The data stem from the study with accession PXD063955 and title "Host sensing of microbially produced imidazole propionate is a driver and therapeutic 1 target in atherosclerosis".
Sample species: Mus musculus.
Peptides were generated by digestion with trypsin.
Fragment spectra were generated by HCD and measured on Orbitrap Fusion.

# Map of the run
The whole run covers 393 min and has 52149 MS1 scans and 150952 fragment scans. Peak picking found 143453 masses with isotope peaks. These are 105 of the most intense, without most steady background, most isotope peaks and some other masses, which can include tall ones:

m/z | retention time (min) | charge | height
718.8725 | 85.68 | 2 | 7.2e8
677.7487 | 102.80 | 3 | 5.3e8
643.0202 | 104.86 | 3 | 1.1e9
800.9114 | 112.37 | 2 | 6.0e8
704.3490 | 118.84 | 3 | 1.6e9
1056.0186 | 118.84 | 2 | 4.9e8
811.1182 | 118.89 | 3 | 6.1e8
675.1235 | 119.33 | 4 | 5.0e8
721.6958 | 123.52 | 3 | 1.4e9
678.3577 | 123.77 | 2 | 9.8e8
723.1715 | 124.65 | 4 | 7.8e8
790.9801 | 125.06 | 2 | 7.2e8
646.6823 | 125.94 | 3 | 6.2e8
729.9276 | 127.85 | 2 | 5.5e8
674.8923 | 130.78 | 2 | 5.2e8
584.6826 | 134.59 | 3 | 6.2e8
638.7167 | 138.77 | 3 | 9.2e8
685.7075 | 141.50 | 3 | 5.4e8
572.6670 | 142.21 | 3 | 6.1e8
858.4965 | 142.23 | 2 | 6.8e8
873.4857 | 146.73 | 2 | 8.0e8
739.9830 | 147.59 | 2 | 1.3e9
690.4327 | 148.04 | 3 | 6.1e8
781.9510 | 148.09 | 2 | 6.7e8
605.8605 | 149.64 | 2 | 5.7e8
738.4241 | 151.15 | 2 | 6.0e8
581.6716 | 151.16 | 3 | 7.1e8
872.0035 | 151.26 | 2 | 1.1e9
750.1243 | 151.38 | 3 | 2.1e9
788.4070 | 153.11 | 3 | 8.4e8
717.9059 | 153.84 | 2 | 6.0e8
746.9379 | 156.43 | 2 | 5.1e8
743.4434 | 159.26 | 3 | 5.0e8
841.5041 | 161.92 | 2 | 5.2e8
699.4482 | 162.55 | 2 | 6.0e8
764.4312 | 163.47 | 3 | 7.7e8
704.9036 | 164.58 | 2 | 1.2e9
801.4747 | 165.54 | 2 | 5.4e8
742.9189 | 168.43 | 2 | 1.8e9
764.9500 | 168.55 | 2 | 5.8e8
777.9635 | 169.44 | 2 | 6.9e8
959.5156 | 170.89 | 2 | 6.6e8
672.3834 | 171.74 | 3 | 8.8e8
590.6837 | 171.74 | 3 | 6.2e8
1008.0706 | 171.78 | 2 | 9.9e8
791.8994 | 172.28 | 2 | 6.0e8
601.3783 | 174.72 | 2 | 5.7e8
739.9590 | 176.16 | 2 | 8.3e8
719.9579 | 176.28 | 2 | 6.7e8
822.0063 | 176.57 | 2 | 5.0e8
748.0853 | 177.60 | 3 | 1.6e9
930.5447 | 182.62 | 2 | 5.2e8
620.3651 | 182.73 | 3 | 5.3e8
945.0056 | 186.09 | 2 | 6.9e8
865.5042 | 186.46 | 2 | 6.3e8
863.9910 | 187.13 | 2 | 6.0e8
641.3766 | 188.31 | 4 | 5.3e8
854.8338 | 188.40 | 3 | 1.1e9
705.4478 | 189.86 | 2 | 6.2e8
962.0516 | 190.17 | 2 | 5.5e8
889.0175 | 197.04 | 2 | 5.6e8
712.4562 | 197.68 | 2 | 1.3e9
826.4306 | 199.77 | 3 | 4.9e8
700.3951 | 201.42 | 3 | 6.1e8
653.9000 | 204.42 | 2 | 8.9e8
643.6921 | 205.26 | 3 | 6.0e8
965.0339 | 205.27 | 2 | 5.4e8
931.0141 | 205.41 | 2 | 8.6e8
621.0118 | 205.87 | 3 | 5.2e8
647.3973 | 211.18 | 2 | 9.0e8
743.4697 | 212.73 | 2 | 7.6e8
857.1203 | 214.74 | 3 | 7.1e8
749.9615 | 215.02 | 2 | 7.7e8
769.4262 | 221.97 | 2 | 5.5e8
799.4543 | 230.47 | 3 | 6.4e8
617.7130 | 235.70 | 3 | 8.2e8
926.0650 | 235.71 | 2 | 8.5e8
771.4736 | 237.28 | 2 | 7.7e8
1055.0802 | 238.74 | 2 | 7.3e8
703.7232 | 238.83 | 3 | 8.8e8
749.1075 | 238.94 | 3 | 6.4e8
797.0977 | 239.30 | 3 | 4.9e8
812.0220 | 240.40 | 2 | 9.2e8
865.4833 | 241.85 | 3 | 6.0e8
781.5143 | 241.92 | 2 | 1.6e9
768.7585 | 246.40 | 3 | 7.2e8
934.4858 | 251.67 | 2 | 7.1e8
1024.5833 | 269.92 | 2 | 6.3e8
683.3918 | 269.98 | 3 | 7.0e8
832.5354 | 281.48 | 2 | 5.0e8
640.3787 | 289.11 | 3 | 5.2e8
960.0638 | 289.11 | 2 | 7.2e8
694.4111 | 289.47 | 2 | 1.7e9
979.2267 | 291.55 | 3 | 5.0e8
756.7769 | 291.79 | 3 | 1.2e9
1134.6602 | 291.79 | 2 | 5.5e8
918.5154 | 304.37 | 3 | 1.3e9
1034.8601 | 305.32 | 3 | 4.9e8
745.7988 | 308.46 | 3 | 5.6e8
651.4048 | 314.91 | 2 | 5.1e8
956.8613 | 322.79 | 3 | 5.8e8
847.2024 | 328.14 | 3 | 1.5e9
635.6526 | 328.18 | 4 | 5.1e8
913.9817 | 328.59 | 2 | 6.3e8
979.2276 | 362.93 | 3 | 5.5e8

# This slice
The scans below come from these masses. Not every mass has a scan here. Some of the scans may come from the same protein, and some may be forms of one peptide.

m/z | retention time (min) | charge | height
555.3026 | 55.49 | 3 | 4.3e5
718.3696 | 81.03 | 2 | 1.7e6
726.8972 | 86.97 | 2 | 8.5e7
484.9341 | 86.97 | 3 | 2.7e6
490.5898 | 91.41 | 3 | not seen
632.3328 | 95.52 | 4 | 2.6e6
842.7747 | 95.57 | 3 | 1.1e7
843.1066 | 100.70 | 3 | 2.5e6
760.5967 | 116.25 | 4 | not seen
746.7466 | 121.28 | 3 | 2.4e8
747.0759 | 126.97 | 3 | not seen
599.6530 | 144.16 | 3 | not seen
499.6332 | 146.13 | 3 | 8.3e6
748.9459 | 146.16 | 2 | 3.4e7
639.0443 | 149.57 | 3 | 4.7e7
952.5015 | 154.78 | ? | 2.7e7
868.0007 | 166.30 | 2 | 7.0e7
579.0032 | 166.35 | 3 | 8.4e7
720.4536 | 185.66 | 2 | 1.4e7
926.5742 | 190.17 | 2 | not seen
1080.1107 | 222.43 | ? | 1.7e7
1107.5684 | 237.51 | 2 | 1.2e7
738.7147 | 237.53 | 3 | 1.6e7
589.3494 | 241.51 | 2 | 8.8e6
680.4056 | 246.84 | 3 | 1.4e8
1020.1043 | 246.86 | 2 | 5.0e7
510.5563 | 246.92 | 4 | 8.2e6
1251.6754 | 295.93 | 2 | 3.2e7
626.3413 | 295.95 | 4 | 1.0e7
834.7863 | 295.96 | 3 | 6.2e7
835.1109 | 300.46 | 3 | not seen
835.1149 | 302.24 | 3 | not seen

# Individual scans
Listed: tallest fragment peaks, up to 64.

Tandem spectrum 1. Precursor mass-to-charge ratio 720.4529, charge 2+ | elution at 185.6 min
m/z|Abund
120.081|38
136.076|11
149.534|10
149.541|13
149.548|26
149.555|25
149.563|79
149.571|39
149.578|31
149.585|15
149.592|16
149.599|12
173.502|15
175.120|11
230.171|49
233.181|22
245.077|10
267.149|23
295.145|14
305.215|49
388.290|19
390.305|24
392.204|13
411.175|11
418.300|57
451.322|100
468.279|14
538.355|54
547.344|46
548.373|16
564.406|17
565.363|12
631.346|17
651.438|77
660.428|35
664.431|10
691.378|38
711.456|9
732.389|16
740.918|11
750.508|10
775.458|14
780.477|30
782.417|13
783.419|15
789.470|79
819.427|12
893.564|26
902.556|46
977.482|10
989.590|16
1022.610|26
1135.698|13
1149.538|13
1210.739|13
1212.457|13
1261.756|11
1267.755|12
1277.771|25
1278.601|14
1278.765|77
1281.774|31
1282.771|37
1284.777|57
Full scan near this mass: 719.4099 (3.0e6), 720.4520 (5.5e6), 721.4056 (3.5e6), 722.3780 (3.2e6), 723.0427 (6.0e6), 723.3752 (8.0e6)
Leading candidate: [+304.2071]-LQ[+0.9840]LELSK[+304.2071] (very strong)
Source protein: Prelamin-A/C (Lmna, P48678)
Fragment annotation: 451.322: y1; 538.355: y2; 651.438: y3; 780.477: y4; 893.564: y5; 1022.610: y6; 418.300: b1; 547.344: b2; 660.428: b3; 789.470: b4; 902.556: b5; 989.590: b6; 390.305: a1; 711.456: precursor-H2O 2+; 305.215: intact tag

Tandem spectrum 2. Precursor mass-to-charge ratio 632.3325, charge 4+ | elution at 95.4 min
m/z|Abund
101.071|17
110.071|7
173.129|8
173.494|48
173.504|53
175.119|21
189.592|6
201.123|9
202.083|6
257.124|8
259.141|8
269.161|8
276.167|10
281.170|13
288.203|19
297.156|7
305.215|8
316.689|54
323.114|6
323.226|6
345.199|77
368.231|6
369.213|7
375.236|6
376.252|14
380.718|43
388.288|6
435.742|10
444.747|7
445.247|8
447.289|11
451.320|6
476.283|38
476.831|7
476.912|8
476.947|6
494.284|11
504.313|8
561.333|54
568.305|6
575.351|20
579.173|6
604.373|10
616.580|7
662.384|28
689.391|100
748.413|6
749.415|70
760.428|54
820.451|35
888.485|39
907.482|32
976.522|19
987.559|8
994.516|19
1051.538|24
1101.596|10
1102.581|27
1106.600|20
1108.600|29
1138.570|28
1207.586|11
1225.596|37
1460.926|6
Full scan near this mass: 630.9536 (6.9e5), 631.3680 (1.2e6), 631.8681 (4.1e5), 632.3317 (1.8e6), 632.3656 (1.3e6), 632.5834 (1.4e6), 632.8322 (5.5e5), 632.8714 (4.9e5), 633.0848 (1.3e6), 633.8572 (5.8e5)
Leading candidate: [+304.2071]-AAGGAGAQVGGSISSGSSASSVTVTR (very strong)
Source protein: Prelamin-A/C (Lmna, P48678)
Fragment annotation: 175.119: y1; 276.167: y2; 375.236: y3; 476.283: y4; 575.351: y5; 662.384: y6; 749.415: y7; 820.451: y8; 907.482: y9; 994.516: y10; 1051.538: y11; 1138.570: y12; 1225.596: y13; 376.252: b1; 447.289: b2; 504.313: b3; 561.333: b4; 689.391: b6; 760.428: b7; 888.485: b8; 987.559: b9; 1101.596: b11; 259.141: y2-NH3; 1207.586: y13-H2O; 173.129: int. SI-CO; 201.123: int. SI; 202.083: int. GGS; 257.124: int. GAQ; 101.071: Q immonium; 305.215: intact tag

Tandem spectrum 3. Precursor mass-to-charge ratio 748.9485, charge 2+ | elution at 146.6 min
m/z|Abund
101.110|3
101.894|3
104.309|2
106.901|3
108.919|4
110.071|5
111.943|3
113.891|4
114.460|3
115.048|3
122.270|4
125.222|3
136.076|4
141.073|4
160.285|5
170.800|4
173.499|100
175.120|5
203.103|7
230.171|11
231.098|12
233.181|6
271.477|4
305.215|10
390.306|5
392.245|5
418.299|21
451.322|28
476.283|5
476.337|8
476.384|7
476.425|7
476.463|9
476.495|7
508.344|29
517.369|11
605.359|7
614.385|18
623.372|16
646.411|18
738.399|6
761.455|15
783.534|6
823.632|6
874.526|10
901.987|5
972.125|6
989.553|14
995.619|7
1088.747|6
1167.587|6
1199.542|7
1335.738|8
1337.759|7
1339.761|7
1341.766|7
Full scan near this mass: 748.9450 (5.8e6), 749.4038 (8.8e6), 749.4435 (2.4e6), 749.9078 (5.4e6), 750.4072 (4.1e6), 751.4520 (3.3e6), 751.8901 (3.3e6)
Leading candidate: [+304.2071]-LVEIDN[+0.9840]GK[+304.2071] (very strong)
Source protein: Prelamin-A/C (Lmna, P48678)
Fragment annotation: 451.322: y1; 508.344: y2; 623.372: y3; 738.399: y4; 418.299: b1; 517.369: b2; 646.411: b3; 874.526: b5; 989.553: b6; 605.359: y3-H2O; 390.306: a1; 305.215: intact tag

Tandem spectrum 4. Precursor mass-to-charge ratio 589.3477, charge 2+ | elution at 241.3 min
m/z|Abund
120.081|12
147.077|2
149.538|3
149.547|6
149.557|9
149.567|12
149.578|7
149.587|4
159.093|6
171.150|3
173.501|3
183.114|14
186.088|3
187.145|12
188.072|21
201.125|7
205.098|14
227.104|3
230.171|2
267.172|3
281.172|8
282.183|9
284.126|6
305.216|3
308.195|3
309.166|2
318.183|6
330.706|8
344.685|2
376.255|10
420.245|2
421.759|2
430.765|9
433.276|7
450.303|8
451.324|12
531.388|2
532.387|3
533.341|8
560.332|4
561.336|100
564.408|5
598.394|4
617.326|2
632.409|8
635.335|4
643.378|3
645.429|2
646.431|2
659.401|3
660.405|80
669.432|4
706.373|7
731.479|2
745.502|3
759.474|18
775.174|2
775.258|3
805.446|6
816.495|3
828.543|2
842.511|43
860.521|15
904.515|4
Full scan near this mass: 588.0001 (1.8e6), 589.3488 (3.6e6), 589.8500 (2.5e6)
Leading candidate: [+304.2071]-AGQVVTIW (very strong)
Source protein: Prelamin-A/C (Lmna, P48678)
Fragment annotation: 205.098: y1; 318.183: y2; 376.255: b1; 433.276: b2; 561.336: b3; 660.405: b4; 759.474: b5; 860.521: b6; 643.378: b4-NH3; 842.511: b6-H2O; 533.341: a3; 632.409: a4; 731.479: a5; 183.114: int. VT-H2O; 186.088: int. GQ; 201.125: int. VT; 159.093: W immonium; 305.216: intact tag

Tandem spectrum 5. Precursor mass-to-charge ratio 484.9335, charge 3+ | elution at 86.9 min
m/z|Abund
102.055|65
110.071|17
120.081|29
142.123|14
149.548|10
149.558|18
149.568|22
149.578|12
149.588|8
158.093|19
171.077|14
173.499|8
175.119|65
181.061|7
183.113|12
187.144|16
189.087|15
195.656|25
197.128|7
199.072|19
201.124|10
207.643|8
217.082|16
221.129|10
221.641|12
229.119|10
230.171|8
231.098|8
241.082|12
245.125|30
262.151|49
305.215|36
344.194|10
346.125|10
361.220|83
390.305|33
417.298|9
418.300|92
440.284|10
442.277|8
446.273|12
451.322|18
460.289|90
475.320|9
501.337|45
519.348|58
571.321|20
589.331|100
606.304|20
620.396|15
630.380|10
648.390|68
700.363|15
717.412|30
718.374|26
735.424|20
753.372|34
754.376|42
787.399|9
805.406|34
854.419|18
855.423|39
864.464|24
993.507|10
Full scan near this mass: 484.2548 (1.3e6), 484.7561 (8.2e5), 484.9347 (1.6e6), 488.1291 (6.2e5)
Leading candidate: [+304.2071]-ITESEEVVSR (very strong)
Source protein: Prelamin-A/C (Lmna, P48678)
Fragment annotation: 175.119: y1; 262.151: y2; 361.220: y3; 460.289: y4; 589.331: y5; 718.374: y6; 805.406: y7; 418.300: b1; 519.348: b2; 648.390: b3; 735.424: b4; 864.464: b5; 993.507: b6; 158.093: y1-NH3; 245.125: y2-NH3; 344.194: y3-NH3; 442.277: y4-H2O; 221.641: y4-H2O 2+; 571.321: y5-H2O; 700.363: y6-H2O; 787.399: y7-H2O; 501.337: b2-H2O; 630.380: b3-H2O; 717.412: b4-H2O; 390.305: a1; 620.396: a3; 189.087: int. ES-CO; 199.072: int. ES-H2O; 201.124: int. EV-CO; 217.082: int. ES; 229.119: int. EV; 231.098: int. TE; 346.125: int. ESE; 102.055: E immonium; 305.215: intact tag

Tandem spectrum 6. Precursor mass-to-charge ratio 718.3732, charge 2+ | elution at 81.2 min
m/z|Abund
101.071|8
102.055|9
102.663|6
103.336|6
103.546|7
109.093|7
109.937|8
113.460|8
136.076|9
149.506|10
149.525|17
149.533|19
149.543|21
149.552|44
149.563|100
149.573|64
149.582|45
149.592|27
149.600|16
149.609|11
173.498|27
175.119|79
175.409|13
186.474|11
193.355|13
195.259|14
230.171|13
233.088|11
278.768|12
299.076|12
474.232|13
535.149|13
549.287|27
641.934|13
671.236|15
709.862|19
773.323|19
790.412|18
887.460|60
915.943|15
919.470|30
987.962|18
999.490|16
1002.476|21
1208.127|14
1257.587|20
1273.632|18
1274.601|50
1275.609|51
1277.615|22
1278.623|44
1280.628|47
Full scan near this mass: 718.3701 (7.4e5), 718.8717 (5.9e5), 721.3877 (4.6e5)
Leading candidate: [+304.2071]-EDLQELNDR (moderate)
Source protein: Prelamin-A/C (Lmna, P48678), if the peptide is right
Fragment annotation: 175.119: y1; 887.460: y7; 1002.476: y8; 549.287: b2; 919.470: b5; 709.862: precursor-NH3 2+; 101.071: Q immonium; 102.055: E immonium

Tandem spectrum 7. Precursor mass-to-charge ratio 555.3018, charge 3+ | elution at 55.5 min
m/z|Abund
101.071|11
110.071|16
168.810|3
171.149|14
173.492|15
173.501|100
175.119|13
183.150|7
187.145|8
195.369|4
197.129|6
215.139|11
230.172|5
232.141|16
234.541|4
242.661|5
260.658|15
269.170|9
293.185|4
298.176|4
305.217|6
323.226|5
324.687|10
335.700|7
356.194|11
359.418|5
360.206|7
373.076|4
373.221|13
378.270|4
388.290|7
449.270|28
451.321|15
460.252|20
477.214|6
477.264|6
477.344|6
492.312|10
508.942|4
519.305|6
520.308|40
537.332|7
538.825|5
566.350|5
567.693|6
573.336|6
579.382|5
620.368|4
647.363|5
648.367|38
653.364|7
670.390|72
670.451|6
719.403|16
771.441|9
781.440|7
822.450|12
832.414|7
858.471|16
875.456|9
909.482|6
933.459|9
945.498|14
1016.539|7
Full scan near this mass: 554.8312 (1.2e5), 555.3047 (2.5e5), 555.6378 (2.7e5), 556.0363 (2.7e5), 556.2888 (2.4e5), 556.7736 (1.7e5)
Leading candidate: [+304.2071]-SGAQASSTPLSPTR (very strong)
Source protein: Prelamin-A/C (Lmna, P48678)
Fragment annotation: 175.119: y1; 373.221: y3; 460.252: y4; 573.336: y5; 670.390: y6; 335.700: y6 2+; 771.441: y7; 858.471: y8; 945.498: y9; 1016.539: y10; 449.270: b2; 520.308: b3; 648.367: b4; 719.403: b5; 356.194: y3-NH3; 653.364: y6-NH3; 875.456: b7-H2O; 492.312: a3; 620.368: a4; 298.176: int. PLS; 101.071: Q immonium; 305.217: intact tag

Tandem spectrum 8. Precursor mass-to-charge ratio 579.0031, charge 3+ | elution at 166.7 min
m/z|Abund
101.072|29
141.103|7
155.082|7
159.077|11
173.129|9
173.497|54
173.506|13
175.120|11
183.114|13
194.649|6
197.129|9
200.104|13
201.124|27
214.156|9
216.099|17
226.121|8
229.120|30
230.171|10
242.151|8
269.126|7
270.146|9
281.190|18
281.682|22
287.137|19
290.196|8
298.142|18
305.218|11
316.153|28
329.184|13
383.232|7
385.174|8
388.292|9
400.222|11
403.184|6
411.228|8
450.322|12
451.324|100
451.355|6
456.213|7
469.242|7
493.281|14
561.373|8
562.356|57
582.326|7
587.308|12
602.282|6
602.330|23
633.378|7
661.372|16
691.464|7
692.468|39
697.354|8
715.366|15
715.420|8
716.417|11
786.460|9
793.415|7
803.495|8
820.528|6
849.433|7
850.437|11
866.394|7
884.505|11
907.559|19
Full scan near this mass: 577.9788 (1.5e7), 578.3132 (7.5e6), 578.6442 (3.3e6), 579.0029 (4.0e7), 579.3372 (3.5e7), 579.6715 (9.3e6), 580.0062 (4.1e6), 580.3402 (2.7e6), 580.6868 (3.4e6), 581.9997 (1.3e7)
Leading candidate: IDSLSAQLSQLQK[+304.2071] (very strong)
Source protein: Prelamin-A/C (Lmna, P48678)
Fragment annotation: 451.324: y1; 290.196: y2 2+; 692.468: y3; 820.528: y4; 907.559: y5; 229.120: b2; 316.153: b3; 587.308: b6; 715.366: b7; 561.373: y2-H2O; 562.356: y2-NH3; 281.682: y2-NH3 2+; 803.495: y4-NH3; 298.142: b3-H2O; 411.228: b4-H2O; 697.354: b7-H2O; 201.124: a2; 159.077: int. SA; 200.104: int. AQ; 214.156: int. QL-CO; 216.099: int. SQ; 242.151: int. QL; 269.126: int. SAQ-H2O; 287.137: int. SAQ; 329.184: int. QLS; 400.222: int. LSAQ; 403.184: int. DSLS; 101.072: Q immonium; 305.218: intact tag

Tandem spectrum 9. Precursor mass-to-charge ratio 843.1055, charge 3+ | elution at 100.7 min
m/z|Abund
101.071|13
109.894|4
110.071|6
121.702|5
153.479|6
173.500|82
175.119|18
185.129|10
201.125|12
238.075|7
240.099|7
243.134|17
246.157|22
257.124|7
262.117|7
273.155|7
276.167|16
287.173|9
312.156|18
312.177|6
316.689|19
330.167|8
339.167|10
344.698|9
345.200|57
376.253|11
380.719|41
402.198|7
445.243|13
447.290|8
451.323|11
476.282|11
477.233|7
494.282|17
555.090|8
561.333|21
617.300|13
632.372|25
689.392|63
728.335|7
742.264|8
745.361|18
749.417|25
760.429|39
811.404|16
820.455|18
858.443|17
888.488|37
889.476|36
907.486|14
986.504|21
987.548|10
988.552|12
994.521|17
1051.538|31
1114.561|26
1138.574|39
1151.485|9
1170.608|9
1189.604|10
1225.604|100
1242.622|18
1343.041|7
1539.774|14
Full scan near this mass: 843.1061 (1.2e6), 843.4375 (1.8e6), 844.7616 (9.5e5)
Leading candidate: [+304.2071]-AAGGAGAQVGGSISSGSSASSVTVTR at M+1 (moderate); or [+304.2071]-AAGGAGAQ[+0.9840]VGGSISSGSSASSVTVTR (very weak)
The 1 Da shift has two readings: isotope or deamidation.
Source protein: Prelamin-A/C (Lmna, P48678)
Fragment annotation, taking the likeliest candidate: 175.119: y1; 276.167: y2; 476.282: y4; 749.417: y7; 820.455: y8; 907.486: y9; 994.521: y10; 1051.538: y11; 1138.574: y12; 1225.604: y13; 1539.774: y17; 376.253: b1; 447.290: b2; 561.333: b4; 632.372: b5; 689.392: b6; 760.429: b7; 888.488: b8; 987.548: b9; 889.476: y9-H2O; 445.243: y9-H2O 2+; 811.404: y18-NH3 2+; 201.125: int. SI; 257.124: int. GAQ; 101.071: Q immonium; 988.552: b9 M+1

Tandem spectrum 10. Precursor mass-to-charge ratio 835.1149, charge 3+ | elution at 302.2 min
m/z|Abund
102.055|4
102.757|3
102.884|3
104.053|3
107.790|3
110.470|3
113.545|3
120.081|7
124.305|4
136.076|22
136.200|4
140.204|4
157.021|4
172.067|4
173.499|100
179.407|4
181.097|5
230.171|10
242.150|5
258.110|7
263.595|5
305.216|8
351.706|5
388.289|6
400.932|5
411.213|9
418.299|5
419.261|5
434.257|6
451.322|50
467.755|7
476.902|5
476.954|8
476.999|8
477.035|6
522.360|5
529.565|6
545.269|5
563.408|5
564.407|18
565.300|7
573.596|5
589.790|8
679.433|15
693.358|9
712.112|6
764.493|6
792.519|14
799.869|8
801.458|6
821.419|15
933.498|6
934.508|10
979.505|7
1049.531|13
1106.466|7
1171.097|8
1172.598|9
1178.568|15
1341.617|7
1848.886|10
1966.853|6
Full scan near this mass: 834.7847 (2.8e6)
Leading candidate: [+304.2071]-MQ[+0.9840]QQLDEYQELLDIK[+304.2071] (strong)
Source protein: Prelamin-A/C (Lmna, P48678)
Fragment annotation: 451.322: y1; 564.407: y2; 679.433: y3; 792.519: y4; 565.300: b2; 693.358: b3; 821.419: b4; 934.508: b5; 1049.531: b6; 1178.568: b7; 102.055: E immonium; 104.053: M immonium; 136.076: Y immonium; 305.216: intact tag

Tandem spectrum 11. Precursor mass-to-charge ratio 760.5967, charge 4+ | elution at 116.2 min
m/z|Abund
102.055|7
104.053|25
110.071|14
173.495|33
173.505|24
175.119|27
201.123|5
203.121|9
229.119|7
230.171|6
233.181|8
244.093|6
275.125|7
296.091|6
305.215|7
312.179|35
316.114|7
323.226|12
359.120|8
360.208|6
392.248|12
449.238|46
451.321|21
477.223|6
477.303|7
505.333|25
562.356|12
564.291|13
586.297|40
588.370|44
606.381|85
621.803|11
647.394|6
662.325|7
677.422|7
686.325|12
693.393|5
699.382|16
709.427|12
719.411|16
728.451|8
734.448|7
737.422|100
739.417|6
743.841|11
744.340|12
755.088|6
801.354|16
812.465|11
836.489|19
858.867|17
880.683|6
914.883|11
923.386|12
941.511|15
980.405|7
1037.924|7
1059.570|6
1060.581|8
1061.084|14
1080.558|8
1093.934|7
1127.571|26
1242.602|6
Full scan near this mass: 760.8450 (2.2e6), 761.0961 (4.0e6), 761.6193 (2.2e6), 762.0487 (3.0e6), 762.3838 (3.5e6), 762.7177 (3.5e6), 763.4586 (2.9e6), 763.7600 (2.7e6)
Leading candidate: [+304.2071]-SLTMVEDNEDDDEDGEELLHHHR (very strong)
Source protein: Prelamin-A/C (Lmna, P48678)
Fragment annotation: 175.119: y1; 312.179: y2; 449.238: y3; 586.297: y4; 699.382: y5; 812.465: y6; 941.511: y7; 1127.571: y9; 564.291: y9 2+; 1242.602: y10; 621.803: y10 2+; 686.325: y11 2+; 743.841: y12 2+; 801.354: y13 2+; 858.867: y14 2+; 923.386: y15 2+; 980.405: y16 2+; 1037.924: y17 2+; 392.248: b1; 505.333: b2; 606.381: b3; 737.422: b4; 836.489: b5; 1080.558: b7; 914.883: y15-NH3 2+; 1093.934: y18-NH3 2+; 588.370: b3-H2O; 719.411: b4-H2O; 709.427: a4; 201.123: int. VE-CO; 229.119: int. VE; 244.093: int. NE; 275.125: int. HH; 316.114: int. GEE; 359.120: int. EDN; 102.055: E immonium; 104.053: M immonium; 110.071: H immonium; 305.215: intact tag; 744.340: y12 2+ M+1

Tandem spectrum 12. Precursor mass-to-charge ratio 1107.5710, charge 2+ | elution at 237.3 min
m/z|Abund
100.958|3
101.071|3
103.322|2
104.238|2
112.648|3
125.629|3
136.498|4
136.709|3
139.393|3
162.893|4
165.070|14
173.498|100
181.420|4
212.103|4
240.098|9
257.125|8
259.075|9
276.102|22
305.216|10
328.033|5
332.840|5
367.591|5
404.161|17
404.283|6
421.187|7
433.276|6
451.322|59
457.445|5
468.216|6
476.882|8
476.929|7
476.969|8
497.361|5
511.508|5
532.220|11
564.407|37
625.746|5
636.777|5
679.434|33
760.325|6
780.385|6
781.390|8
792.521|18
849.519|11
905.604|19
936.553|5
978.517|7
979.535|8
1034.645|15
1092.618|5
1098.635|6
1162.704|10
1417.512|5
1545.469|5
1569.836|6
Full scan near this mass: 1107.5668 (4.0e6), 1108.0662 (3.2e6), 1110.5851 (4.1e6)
Against scan 10, the neutral mass is about 289.20 Da lighter. Shared peaks include that scan's y1, y2, y3 and y4. Shifted by that mass: scan 10's b2 to 276.102, b3 to 404.161, b4 to 532.220, b6 to 760.325.
Leading candidate: M[+15.9949]QQQLDEYQELLDIK[+304.2071] (very strong)
Source protein: Prelamin-A/C (Lmna, P48678)
Fragment annotation: 451.322: y1; 564.407: y2; 679.434: y3; 792.521: y4; 905.604: y5; 1034.645: y6; 1162.704: y7; 1569.836: y10; 276.102: b2; 404.161: b3; 532.220: b4; 760.325: b6; 212.103: b2-CH4SO; 259.075: b2-NH3; 257.125: int. QQ; 101.071: Q immonium; 305.216: intact tag

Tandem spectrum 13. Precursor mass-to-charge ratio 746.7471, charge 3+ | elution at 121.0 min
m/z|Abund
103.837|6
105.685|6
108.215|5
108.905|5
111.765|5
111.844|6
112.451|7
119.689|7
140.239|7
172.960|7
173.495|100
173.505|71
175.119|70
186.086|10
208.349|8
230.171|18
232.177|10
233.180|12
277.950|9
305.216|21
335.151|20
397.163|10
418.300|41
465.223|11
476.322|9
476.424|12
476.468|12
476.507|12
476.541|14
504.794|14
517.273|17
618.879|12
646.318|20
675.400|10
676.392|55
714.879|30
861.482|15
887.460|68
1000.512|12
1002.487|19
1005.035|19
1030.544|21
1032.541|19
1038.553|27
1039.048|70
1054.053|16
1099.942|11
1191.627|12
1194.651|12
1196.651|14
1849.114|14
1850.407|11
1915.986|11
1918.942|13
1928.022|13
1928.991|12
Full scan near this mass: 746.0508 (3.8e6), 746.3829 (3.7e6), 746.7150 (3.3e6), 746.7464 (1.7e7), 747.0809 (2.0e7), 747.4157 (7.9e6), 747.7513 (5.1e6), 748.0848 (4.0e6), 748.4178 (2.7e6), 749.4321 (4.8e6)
Leading candidate: [+304.2071]-LQEK[+304.2071]EDLQELNDR (very strong)
Source protein: Prelamin-A/C (Lmna, P48678)
Fragment annotation: 175.119: y1; 517.273: y4; 646.318: y5; 887.460: y7; 1002.487: y8; 418.300: b1; 675.400: b3; 618.879: b5 2+; 676.392: b6 2+; 861.482: b9 2+; 305.216: intact tag

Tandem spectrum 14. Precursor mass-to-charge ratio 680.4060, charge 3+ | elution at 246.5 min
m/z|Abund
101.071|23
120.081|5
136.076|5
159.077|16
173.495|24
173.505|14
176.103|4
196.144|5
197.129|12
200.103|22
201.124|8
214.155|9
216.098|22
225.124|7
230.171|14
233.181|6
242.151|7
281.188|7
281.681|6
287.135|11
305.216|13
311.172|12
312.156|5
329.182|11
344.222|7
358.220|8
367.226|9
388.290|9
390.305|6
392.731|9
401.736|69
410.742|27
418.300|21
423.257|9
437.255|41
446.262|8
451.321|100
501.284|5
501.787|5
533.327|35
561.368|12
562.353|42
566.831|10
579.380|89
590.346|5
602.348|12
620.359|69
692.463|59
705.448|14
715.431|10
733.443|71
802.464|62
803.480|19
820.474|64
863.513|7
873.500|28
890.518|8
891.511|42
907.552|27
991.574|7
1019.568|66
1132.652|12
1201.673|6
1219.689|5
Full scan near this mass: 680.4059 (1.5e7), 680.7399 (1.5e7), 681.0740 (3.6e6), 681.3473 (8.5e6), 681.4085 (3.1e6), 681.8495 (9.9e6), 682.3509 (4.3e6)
Compared with scan 8, the neutral mass is about 304.21 Da heavier. Recurring here: that scan's y1, y3 and y5. Shifted by that mass: scan 8's b2 to 533.327, b3 to 620.359, b6 to 891.511, b7 to 1019.568.
Leading candidate: [+304.2071]-IDSLSAQLSQLQK[+304.2071] (very strong)
Source protein: Prelamin-A/C (Lmna, P48678)
Fragment annotation: 451.321: y1; 579.380: y2; 692.463: y3; 907.552: y5; 418.300: b1; 533.327: b2; 620.359: b3; 733.443: b4; 820.474: b5; 891.511: b6; 1019.568: b7; 1132.652: b8; 1219.689: b9; 561.368: y2-H2O; 562.353: y2-NH3; 281.681: y2-NH3 2+; 602.348: b3-H2O; 715.431: b4-H2O; 802.464: b5-H2O; 873.500: b6-H2O; 1201.673: b9-H2O; 390.305: a1; 705.448: a4; 863.513: a6; 991.574: a7; 159.077: int. SA; 200.103: int. AQ; 201.124: int. SL; 214.155: int. QL-CO; 216.098: int. SQ; 242.151: int. QL; 287.135: int. SAQ; 311.172: int. QLS-H2O; 329.182: int. QLS; 101.071: Q immonium; 305.216: intact tag

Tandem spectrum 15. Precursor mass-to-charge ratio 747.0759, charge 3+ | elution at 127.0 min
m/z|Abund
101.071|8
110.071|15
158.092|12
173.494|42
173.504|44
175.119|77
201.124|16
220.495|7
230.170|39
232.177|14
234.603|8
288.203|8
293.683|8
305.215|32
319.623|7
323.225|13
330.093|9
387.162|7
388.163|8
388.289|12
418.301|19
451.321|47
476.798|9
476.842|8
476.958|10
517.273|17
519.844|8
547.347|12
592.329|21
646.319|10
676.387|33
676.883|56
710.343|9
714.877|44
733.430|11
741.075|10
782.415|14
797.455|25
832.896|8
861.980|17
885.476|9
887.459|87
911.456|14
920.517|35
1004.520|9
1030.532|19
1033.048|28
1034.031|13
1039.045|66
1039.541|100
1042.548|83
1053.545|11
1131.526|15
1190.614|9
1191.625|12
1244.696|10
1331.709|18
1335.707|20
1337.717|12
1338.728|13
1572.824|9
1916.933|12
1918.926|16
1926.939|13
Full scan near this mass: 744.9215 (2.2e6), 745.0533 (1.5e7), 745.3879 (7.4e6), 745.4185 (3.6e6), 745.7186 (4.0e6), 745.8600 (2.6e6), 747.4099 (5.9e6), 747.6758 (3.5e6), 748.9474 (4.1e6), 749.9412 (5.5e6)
Compared with scan 13, the neutral mass is about 0.99 Da heavier. The peaks in common include that scan's b1, y1, y4, y5 and y7. Shifted by that mass, divided by the ion's charge: that scan's b3 to 676.387, b6 2+ to 676.883, b9 2+ to 861.980.
Leading candidate: [+304.2071]-LQ[+0.9840]EK[+304.2071]EDLQELNDR (very strong)
Source protein: Prelamin-A/C (Lmna, P48678)
Fragment annotation: 175.119: y1; 517.273: y4; 646.319: y5; 887.459: y7; 1131.526: y9; 782.415: y10 2+; 911.456: y12 2+; 418.301: b1; 547.347: b2; 676.387: b3; 676.883: b6 2+; 733.430: b7 2+; 797.455: b8 2+; 861.980: b9 2+; 1033.048: b12 2+; 158.092: y1-NH3; 387.162: y3-NH3; 1335.707: b6-NH3; 741.075: precursor-H2O 3+; 101.071: Q immonium; 305.215: intact tag

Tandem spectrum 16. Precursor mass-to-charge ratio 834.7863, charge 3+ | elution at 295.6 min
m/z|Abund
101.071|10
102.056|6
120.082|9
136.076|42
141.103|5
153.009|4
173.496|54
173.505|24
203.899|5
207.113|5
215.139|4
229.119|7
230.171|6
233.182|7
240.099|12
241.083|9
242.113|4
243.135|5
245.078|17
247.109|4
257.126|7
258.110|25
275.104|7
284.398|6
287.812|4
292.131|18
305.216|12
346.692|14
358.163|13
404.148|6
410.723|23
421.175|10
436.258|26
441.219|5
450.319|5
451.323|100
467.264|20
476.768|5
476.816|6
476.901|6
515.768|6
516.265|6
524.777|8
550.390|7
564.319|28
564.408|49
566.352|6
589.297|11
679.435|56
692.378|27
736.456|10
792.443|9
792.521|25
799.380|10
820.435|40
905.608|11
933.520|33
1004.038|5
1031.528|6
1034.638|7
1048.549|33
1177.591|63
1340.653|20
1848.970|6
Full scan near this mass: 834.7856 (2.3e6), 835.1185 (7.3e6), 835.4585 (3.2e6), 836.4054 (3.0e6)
Against scan 10, this peptide measures about 0.99 Da lighter. The peaks in common include that scan's y1, y2, y3 and y4. Shifted by that mass: scan 10's b2 to 564.319, b3 to 692.378, b4 to 820.435, b5 to 933.520, b6 to 1048.549.
Leading candidate: [+304.2071]-MQQQLDEYQELLDIK[+304.2071] (very strong)
Source protein: Prelamin-A/C (Lmna, P48678)
Fragment annotation: 451.323: y1; 564.408: y2; 679.435: y3; 792.521: y4; 905.608: y5; 436.258: b1; 564.319: b2; 692.378: b3; 820.435: b4; 933.520: b5; 1048.549: b6; 1177.591: b7; 1340.653: b8; 1031.528: b6-NH3; 792.443: a4; 215.139: int. EL-CO; 229.119: int. LD; 240.099: int. QE-H2O; 243.135: int. EL; 245.078: int. DE; 257.126: int. QQ; 258.110: int. QE; 292.131: int. YQ; 358.163: int. LDE; 421.175: int. EYQ; 101.071: Q immonium; 102.056: E immonium; 136.076: Y immonium; 305.216: intact tag

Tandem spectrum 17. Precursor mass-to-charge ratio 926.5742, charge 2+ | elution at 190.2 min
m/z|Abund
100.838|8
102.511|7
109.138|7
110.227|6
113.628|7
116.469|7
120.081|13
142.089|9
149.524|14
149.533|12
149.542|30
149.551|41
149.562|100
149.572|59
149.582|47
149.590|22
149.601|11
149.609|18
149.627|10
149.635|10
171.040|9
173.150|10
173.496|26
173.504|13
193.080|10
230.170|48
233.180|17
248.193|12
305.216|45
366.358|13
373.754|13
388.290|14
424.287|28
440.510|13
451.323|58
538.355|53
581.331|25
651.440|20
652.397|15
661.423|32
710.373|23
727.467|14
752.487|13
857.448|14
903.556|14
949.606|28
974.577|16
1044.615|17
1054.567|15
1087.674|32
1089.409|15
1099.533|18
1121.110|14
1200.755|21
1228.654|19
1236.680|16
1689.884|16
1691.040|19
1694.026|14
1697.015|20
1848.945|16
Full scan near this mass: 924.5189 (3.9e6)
Leading candidate: LK[+304.2071]DLEALLNSK[+304.2071] (very strong)
Source protein: Prelamin-A/C (Lmna, P48678)
Fragment annotation: 451.323: y1; 538.355: y2; 652.397: y3; 949.606: y6; 661.423: b3; 903.556: b5; 1087.674: b7; 1200.755: b8; 305.216: intact tag

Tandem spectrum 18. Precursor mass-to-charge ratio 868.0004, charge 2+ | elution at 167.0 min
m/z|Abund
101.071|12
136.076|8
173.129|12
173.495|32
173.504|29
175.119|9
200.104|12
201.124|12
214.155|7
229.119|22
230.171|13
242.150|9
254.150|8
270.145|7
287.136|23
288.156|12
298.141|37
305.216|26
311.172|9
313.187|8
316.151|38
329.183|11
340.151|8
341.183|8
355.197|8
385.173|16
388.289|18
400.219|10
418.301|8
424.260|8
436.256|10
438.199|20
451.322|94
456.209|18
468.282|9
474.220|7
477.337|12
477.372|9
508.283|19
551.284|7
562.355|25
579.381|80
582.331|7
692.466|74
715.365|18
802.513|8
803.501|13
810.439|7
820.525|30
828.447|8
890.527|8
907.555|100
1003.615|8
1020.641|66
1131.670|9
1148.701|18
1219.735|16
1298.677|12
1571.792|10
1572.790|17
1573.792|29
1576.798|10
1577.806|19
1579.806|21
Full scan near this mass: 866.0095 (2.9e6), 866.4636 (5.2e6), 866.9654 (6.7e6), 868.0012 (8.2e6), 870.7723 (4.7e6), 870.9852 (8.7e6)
Same neutral mass as scan 8, in a different charge state and at about the same time. Recurring here: that scan's b2, b3, b7, y1, y3, y4 and y5.
Leading candidate: IDSLSAQLSQLQK[+304.2071] (very strong)
Source protein: Prelamin-A/C (Lmna, P48678)
Fragment annotation: 451.322: y1; 579.381: y2; 692.466: y3; 820.525: y4; 907.555: y5; 1020.641: y6; 1148.701: y7; 1219.735: y8; 229.119: b2; 316.151: b3; 715.365: b7; 828.447: b8; 562.355: y2-NH3; 802.513: y4-H2O; 803.501: y4-NH3; 890.527: y5-NH3; 1003.615: y6-NH3; 1131.670: y7-NH3; 298.141: b3-H2O; 810.439: b8-H2O; 201.124: a2; 288.156: a3; 200.104: int. AQ; 214.155: int. QL-CO; 242.150: int. QL; 287.136: int. SAQ; 311.172: int. QLS-H2O; 313.187: int. AQL; 329.183: int. QLS; 400.219: int. LSAQ; 101.071: Q immonium; 305.216: intact tag

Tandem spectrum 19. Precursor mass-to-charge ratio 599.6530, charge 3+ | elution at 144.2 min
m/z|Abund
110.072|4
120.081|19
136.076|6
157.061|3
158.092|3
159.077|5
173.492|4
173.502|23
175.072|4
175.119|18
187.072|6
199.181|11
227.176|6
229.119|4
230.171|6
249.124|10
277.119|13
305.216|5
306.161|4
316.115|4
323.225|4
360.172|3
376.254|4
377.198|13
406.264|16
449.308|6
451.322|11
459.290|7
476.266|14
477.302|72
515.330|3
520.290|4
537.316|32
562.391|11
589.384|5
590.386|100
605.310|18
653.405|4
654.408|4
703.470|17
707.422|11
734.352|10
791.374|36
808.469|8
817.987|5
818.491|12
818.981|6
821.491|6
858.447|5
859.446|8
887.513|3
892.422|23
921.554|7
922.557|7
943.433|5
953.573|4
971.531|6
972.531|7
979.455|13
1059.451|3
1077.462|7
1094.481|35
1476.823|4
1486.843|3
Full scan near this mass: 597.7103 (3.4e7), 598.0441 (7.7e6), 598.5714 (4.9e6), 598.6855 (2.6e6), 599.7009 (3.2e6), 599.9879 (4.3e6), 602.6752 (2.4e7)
Leading candidate: [+304.2071]-TALIN[+0.9840]STGEEVAMR (very strong)
Source protein: Prelamin-A/C (Lmna, P48678)
Fragment annotation: 175.119: y1; 306.161: y2; 377.198: y3; 476.266: y4; 605.310: y5; 734.352: y6; 791.374: y7; 892.422: y8; 979.455: y9; 1094.481: y10; 406.264: b1; 477.302: b2; 590.386: b3; 703.470: b4; 818.491: b5; 158.092: y1-NH3; 360.172: y3-NH3; 1077.462: y10-NH3; 459.290: b2-H2O; 887.513: b6-H2O; 449.308: a2; 562.391: a3; 159.077: int. TG; 187.072: int. GE; 199.181: int. LI-CO; 227.176: int. LI; 229.119: int. IN[+0.9840]; 316.115: int. GEE; 305.216: intact tag

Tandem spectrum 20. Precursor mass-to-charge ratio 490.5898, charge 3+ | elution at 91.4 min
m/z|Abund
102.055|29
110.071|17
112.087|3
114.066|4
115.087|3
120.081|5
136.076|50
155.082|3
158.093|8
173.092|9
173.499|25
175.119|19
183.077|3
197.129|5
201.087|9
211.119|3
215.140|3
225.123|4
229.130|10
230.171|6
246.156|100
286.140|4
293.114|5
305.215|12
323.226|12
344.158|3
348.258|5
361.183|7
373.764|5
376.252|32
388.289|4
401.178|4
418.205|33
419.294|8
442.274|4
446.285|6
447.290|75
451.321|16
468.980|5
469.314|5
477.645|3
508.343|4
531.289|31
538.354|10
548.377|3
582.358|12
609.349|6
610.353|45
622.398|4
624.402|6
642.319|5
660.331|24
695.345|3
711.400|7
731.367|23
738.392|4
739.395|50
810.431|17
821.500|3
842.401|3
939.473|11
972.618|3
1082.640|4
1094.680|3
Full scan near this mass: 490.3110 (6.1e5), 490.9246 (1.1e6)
Leading candidate: [+304.2071]-AAYEAELGDAR (very strong)
Source protein: Prelamin-A/C (Lmna, P48678)
Fragment annotation: 175.119: y1; 246.156: y2; 361.183: y3; 418.205: y4; 531.289: y5; 660.331: y6; 731.367: y7; 376.252: b1; 447.290: b2; 610.353: b3; 739.395: b4; 810.431: b5; 939.473: b6; 158.093: y1-NH3; 229.130: y2-NH3; 344.158: y3-NH3; 401.178: y4-NH3; 642.319: y6-H2O; 842.401: y8-H2O; 348.258: a1; 419.294: a2; 582.358: a3; 711.400: a4; 173.092: int. EA-CO; 183.077: int. EA-H2O; 201.087: int. EA; 286.140: int. LGD; 293.114: int. YE; 102.055: E immonium; 112.087: R-NH3 immonium; 136.076: Y immonium; 305.215: intact tag

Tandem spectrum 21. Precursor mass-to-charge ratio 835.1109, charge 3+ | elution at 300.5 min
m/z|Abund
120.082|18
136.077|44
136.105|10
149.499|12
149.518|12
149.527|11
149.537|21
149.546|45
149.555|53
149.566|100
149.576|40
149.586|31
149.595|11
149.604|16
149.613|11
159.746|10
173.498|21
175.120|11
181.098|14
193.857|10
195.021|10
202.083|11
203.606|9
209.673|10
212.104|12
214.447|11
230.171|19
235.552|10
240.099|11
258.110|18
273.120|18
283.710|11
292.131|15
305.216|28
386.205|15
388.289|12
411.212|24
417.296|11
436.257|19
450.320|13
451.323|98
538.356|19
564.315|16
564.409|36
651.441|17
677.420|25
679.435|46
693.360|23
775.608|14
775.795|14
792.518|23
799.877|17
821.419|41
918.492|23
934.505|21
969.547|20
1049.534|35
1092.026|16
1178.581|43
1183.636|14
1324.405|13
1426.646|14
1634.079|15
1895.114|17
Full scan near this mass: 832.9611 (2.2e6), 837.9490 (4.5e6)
The same precursor as scan 10, but 2 min earlier. A modification may sit on another residue here, which would move the fragments between the two sites. Recurring here: that scan's b4, b5, b6, b7, y1, y2, y3 and y4.
Leading candidate: [+304.2071]-MQQ[+0.9840]QLDEYQELLDIK[+304.2071] (strong)
Source protein: Prelamin-A/C (Lmna, P48678)
Fragment annotation: 451.323: y1; 564.409: y2; 679.435: y3; 792.518: y4; 436.257: b1; 564.315: b2; 693.360: b3; 821.419: b4; 934.505: b5; 1049.534: b6; 1178.581: b7; 136.077: Y immonium; 305.216: intact tag

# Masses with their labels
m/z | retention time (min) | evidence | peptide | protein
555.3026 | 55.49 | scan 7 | [+304.2071]-SGAQASSTPLSPTR | Lmna
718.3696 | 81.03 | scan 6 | [+304.2071]-EDLQELNDR (uncertain) | Lmna, if the peptide is right
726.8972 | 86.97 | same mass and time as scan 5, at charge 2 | [+304.2071]-ITESEEVVSR | Lmna
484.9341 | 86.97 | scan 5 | [+304.2071]-ITESEEVVSR | Lmna
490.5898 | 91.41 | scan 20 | [+304.2071]-AAYEAELGDAR | Lmna
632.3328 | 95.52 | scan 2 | [+304.2071]-AAGGAGAQVGGSISSGSSASSVTVTR | Lmna
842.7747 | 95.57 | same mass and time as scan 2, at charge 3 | [+304.2071]-AAGGAGAQVGGSISSGSSASSVTVTR | Lmna
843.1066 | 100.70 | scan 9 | [+304.2071]-AAGGAGAQVGGSISSGSSASSVTVTR at M+1 (uncertain) | Lmna
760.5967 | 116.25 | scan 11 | [+304.2071]-SLTMVEDNEDDDEDGEELLHHHR | Lmna
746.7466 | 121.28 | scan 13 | [+304.2071]-LQEK[+304.2071]EDLQELNDR | Lmna
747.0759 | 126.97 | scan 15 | [+304.2071]-LQ[+0.9840]EK[+304.2071]EDLQELNDR | Lmna
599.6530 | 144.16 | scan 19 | [+304.2071]-TALIN[+0.9840]STGEEVAMR | Lmna
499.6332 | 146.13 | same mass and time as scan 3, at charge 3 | [+304.2071]-LVEIDN[+0.9840]GK[+304.2071] | Lmna
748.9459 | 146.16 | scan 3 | [+304.2071]-LVEIDN[+0.9840]GK[+304.2071] | Lmna
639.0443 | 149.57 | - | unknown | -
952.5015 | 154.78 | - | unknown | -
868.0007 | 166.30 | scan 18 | IDSLSAQLSQLQK[+304.2071] | Lmna
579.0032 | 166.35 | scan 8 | IDSLSAQLSQLQK[+304.2071] | Lmna
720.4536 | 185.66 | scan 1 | [+304.2071]-LQ[+0.9840]LELSK[+304.2071] | Lmna
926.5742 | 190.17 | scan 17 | LK[+304.2071]DLEALLNSK[+304.2071] | Lmna
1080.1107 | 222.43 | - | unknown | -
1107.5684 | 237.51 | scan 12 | M[+15.9949]QQQLDEYQELLDIK[+304.2071] | Lmna
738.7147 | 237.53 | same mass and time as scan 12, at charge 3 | M[+15.9949]QQQLDEYQELLDIK[+304.2071] | Lmna
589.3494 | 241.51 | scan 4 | [+304.2071]-AGQVVTIW | Lmna
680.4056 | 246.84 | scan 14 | [+304.2071]-IDSLSAQLSQLQK[+304.2071] | Lmna
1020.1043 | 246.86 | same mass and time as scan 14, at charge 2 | [+304.2071]-IDSLSAQLSQLQK[+304.2071] | Lmna
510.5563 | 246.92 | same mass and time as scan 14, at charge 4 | [+304.2071]-IDSLSAQLSQLQK[+304.2071] | Lmna
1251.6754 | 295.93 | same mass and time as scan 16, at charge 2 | [+304.2071]-MQQQLDEYQELLDIK[+304.2071] | Lmna
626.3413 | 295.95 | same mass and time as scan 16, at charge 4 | [+304.2071]-MQQQLDEYQELLDIK[+304.2071] | Lmna
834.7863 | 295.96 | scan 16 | [+304.2071]-MQQQLDEYQELLDIK[+304.2071] | Lmna
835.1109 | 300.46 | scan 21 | [+304.2071]-MQQ[+0.9840]QLDEYQELLDIK[+304.2071] | Lmna
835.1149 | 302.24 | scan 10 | [+304.2071]-MQ[+0.9840]QQLDEYQELLDIK[+304.2071] | Lmna

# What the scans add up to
- Scans 1, 2, 3, 4, 5, 7, 8, 9, 10, 11, 12, 13, 14, 15, 16, 17, 18, 19, 20 and 21: 13 peptides of Prelamin-A/C (Lmna, P48678). These scans cover residues 12-25, 29-41, 63-72, 79-89, 102-108, 134-144, 226-233, 299-311, 352-366, 491-498, 528-541, 546-568 and 600-625 of its 665 residues. Scan 6 may belong here too.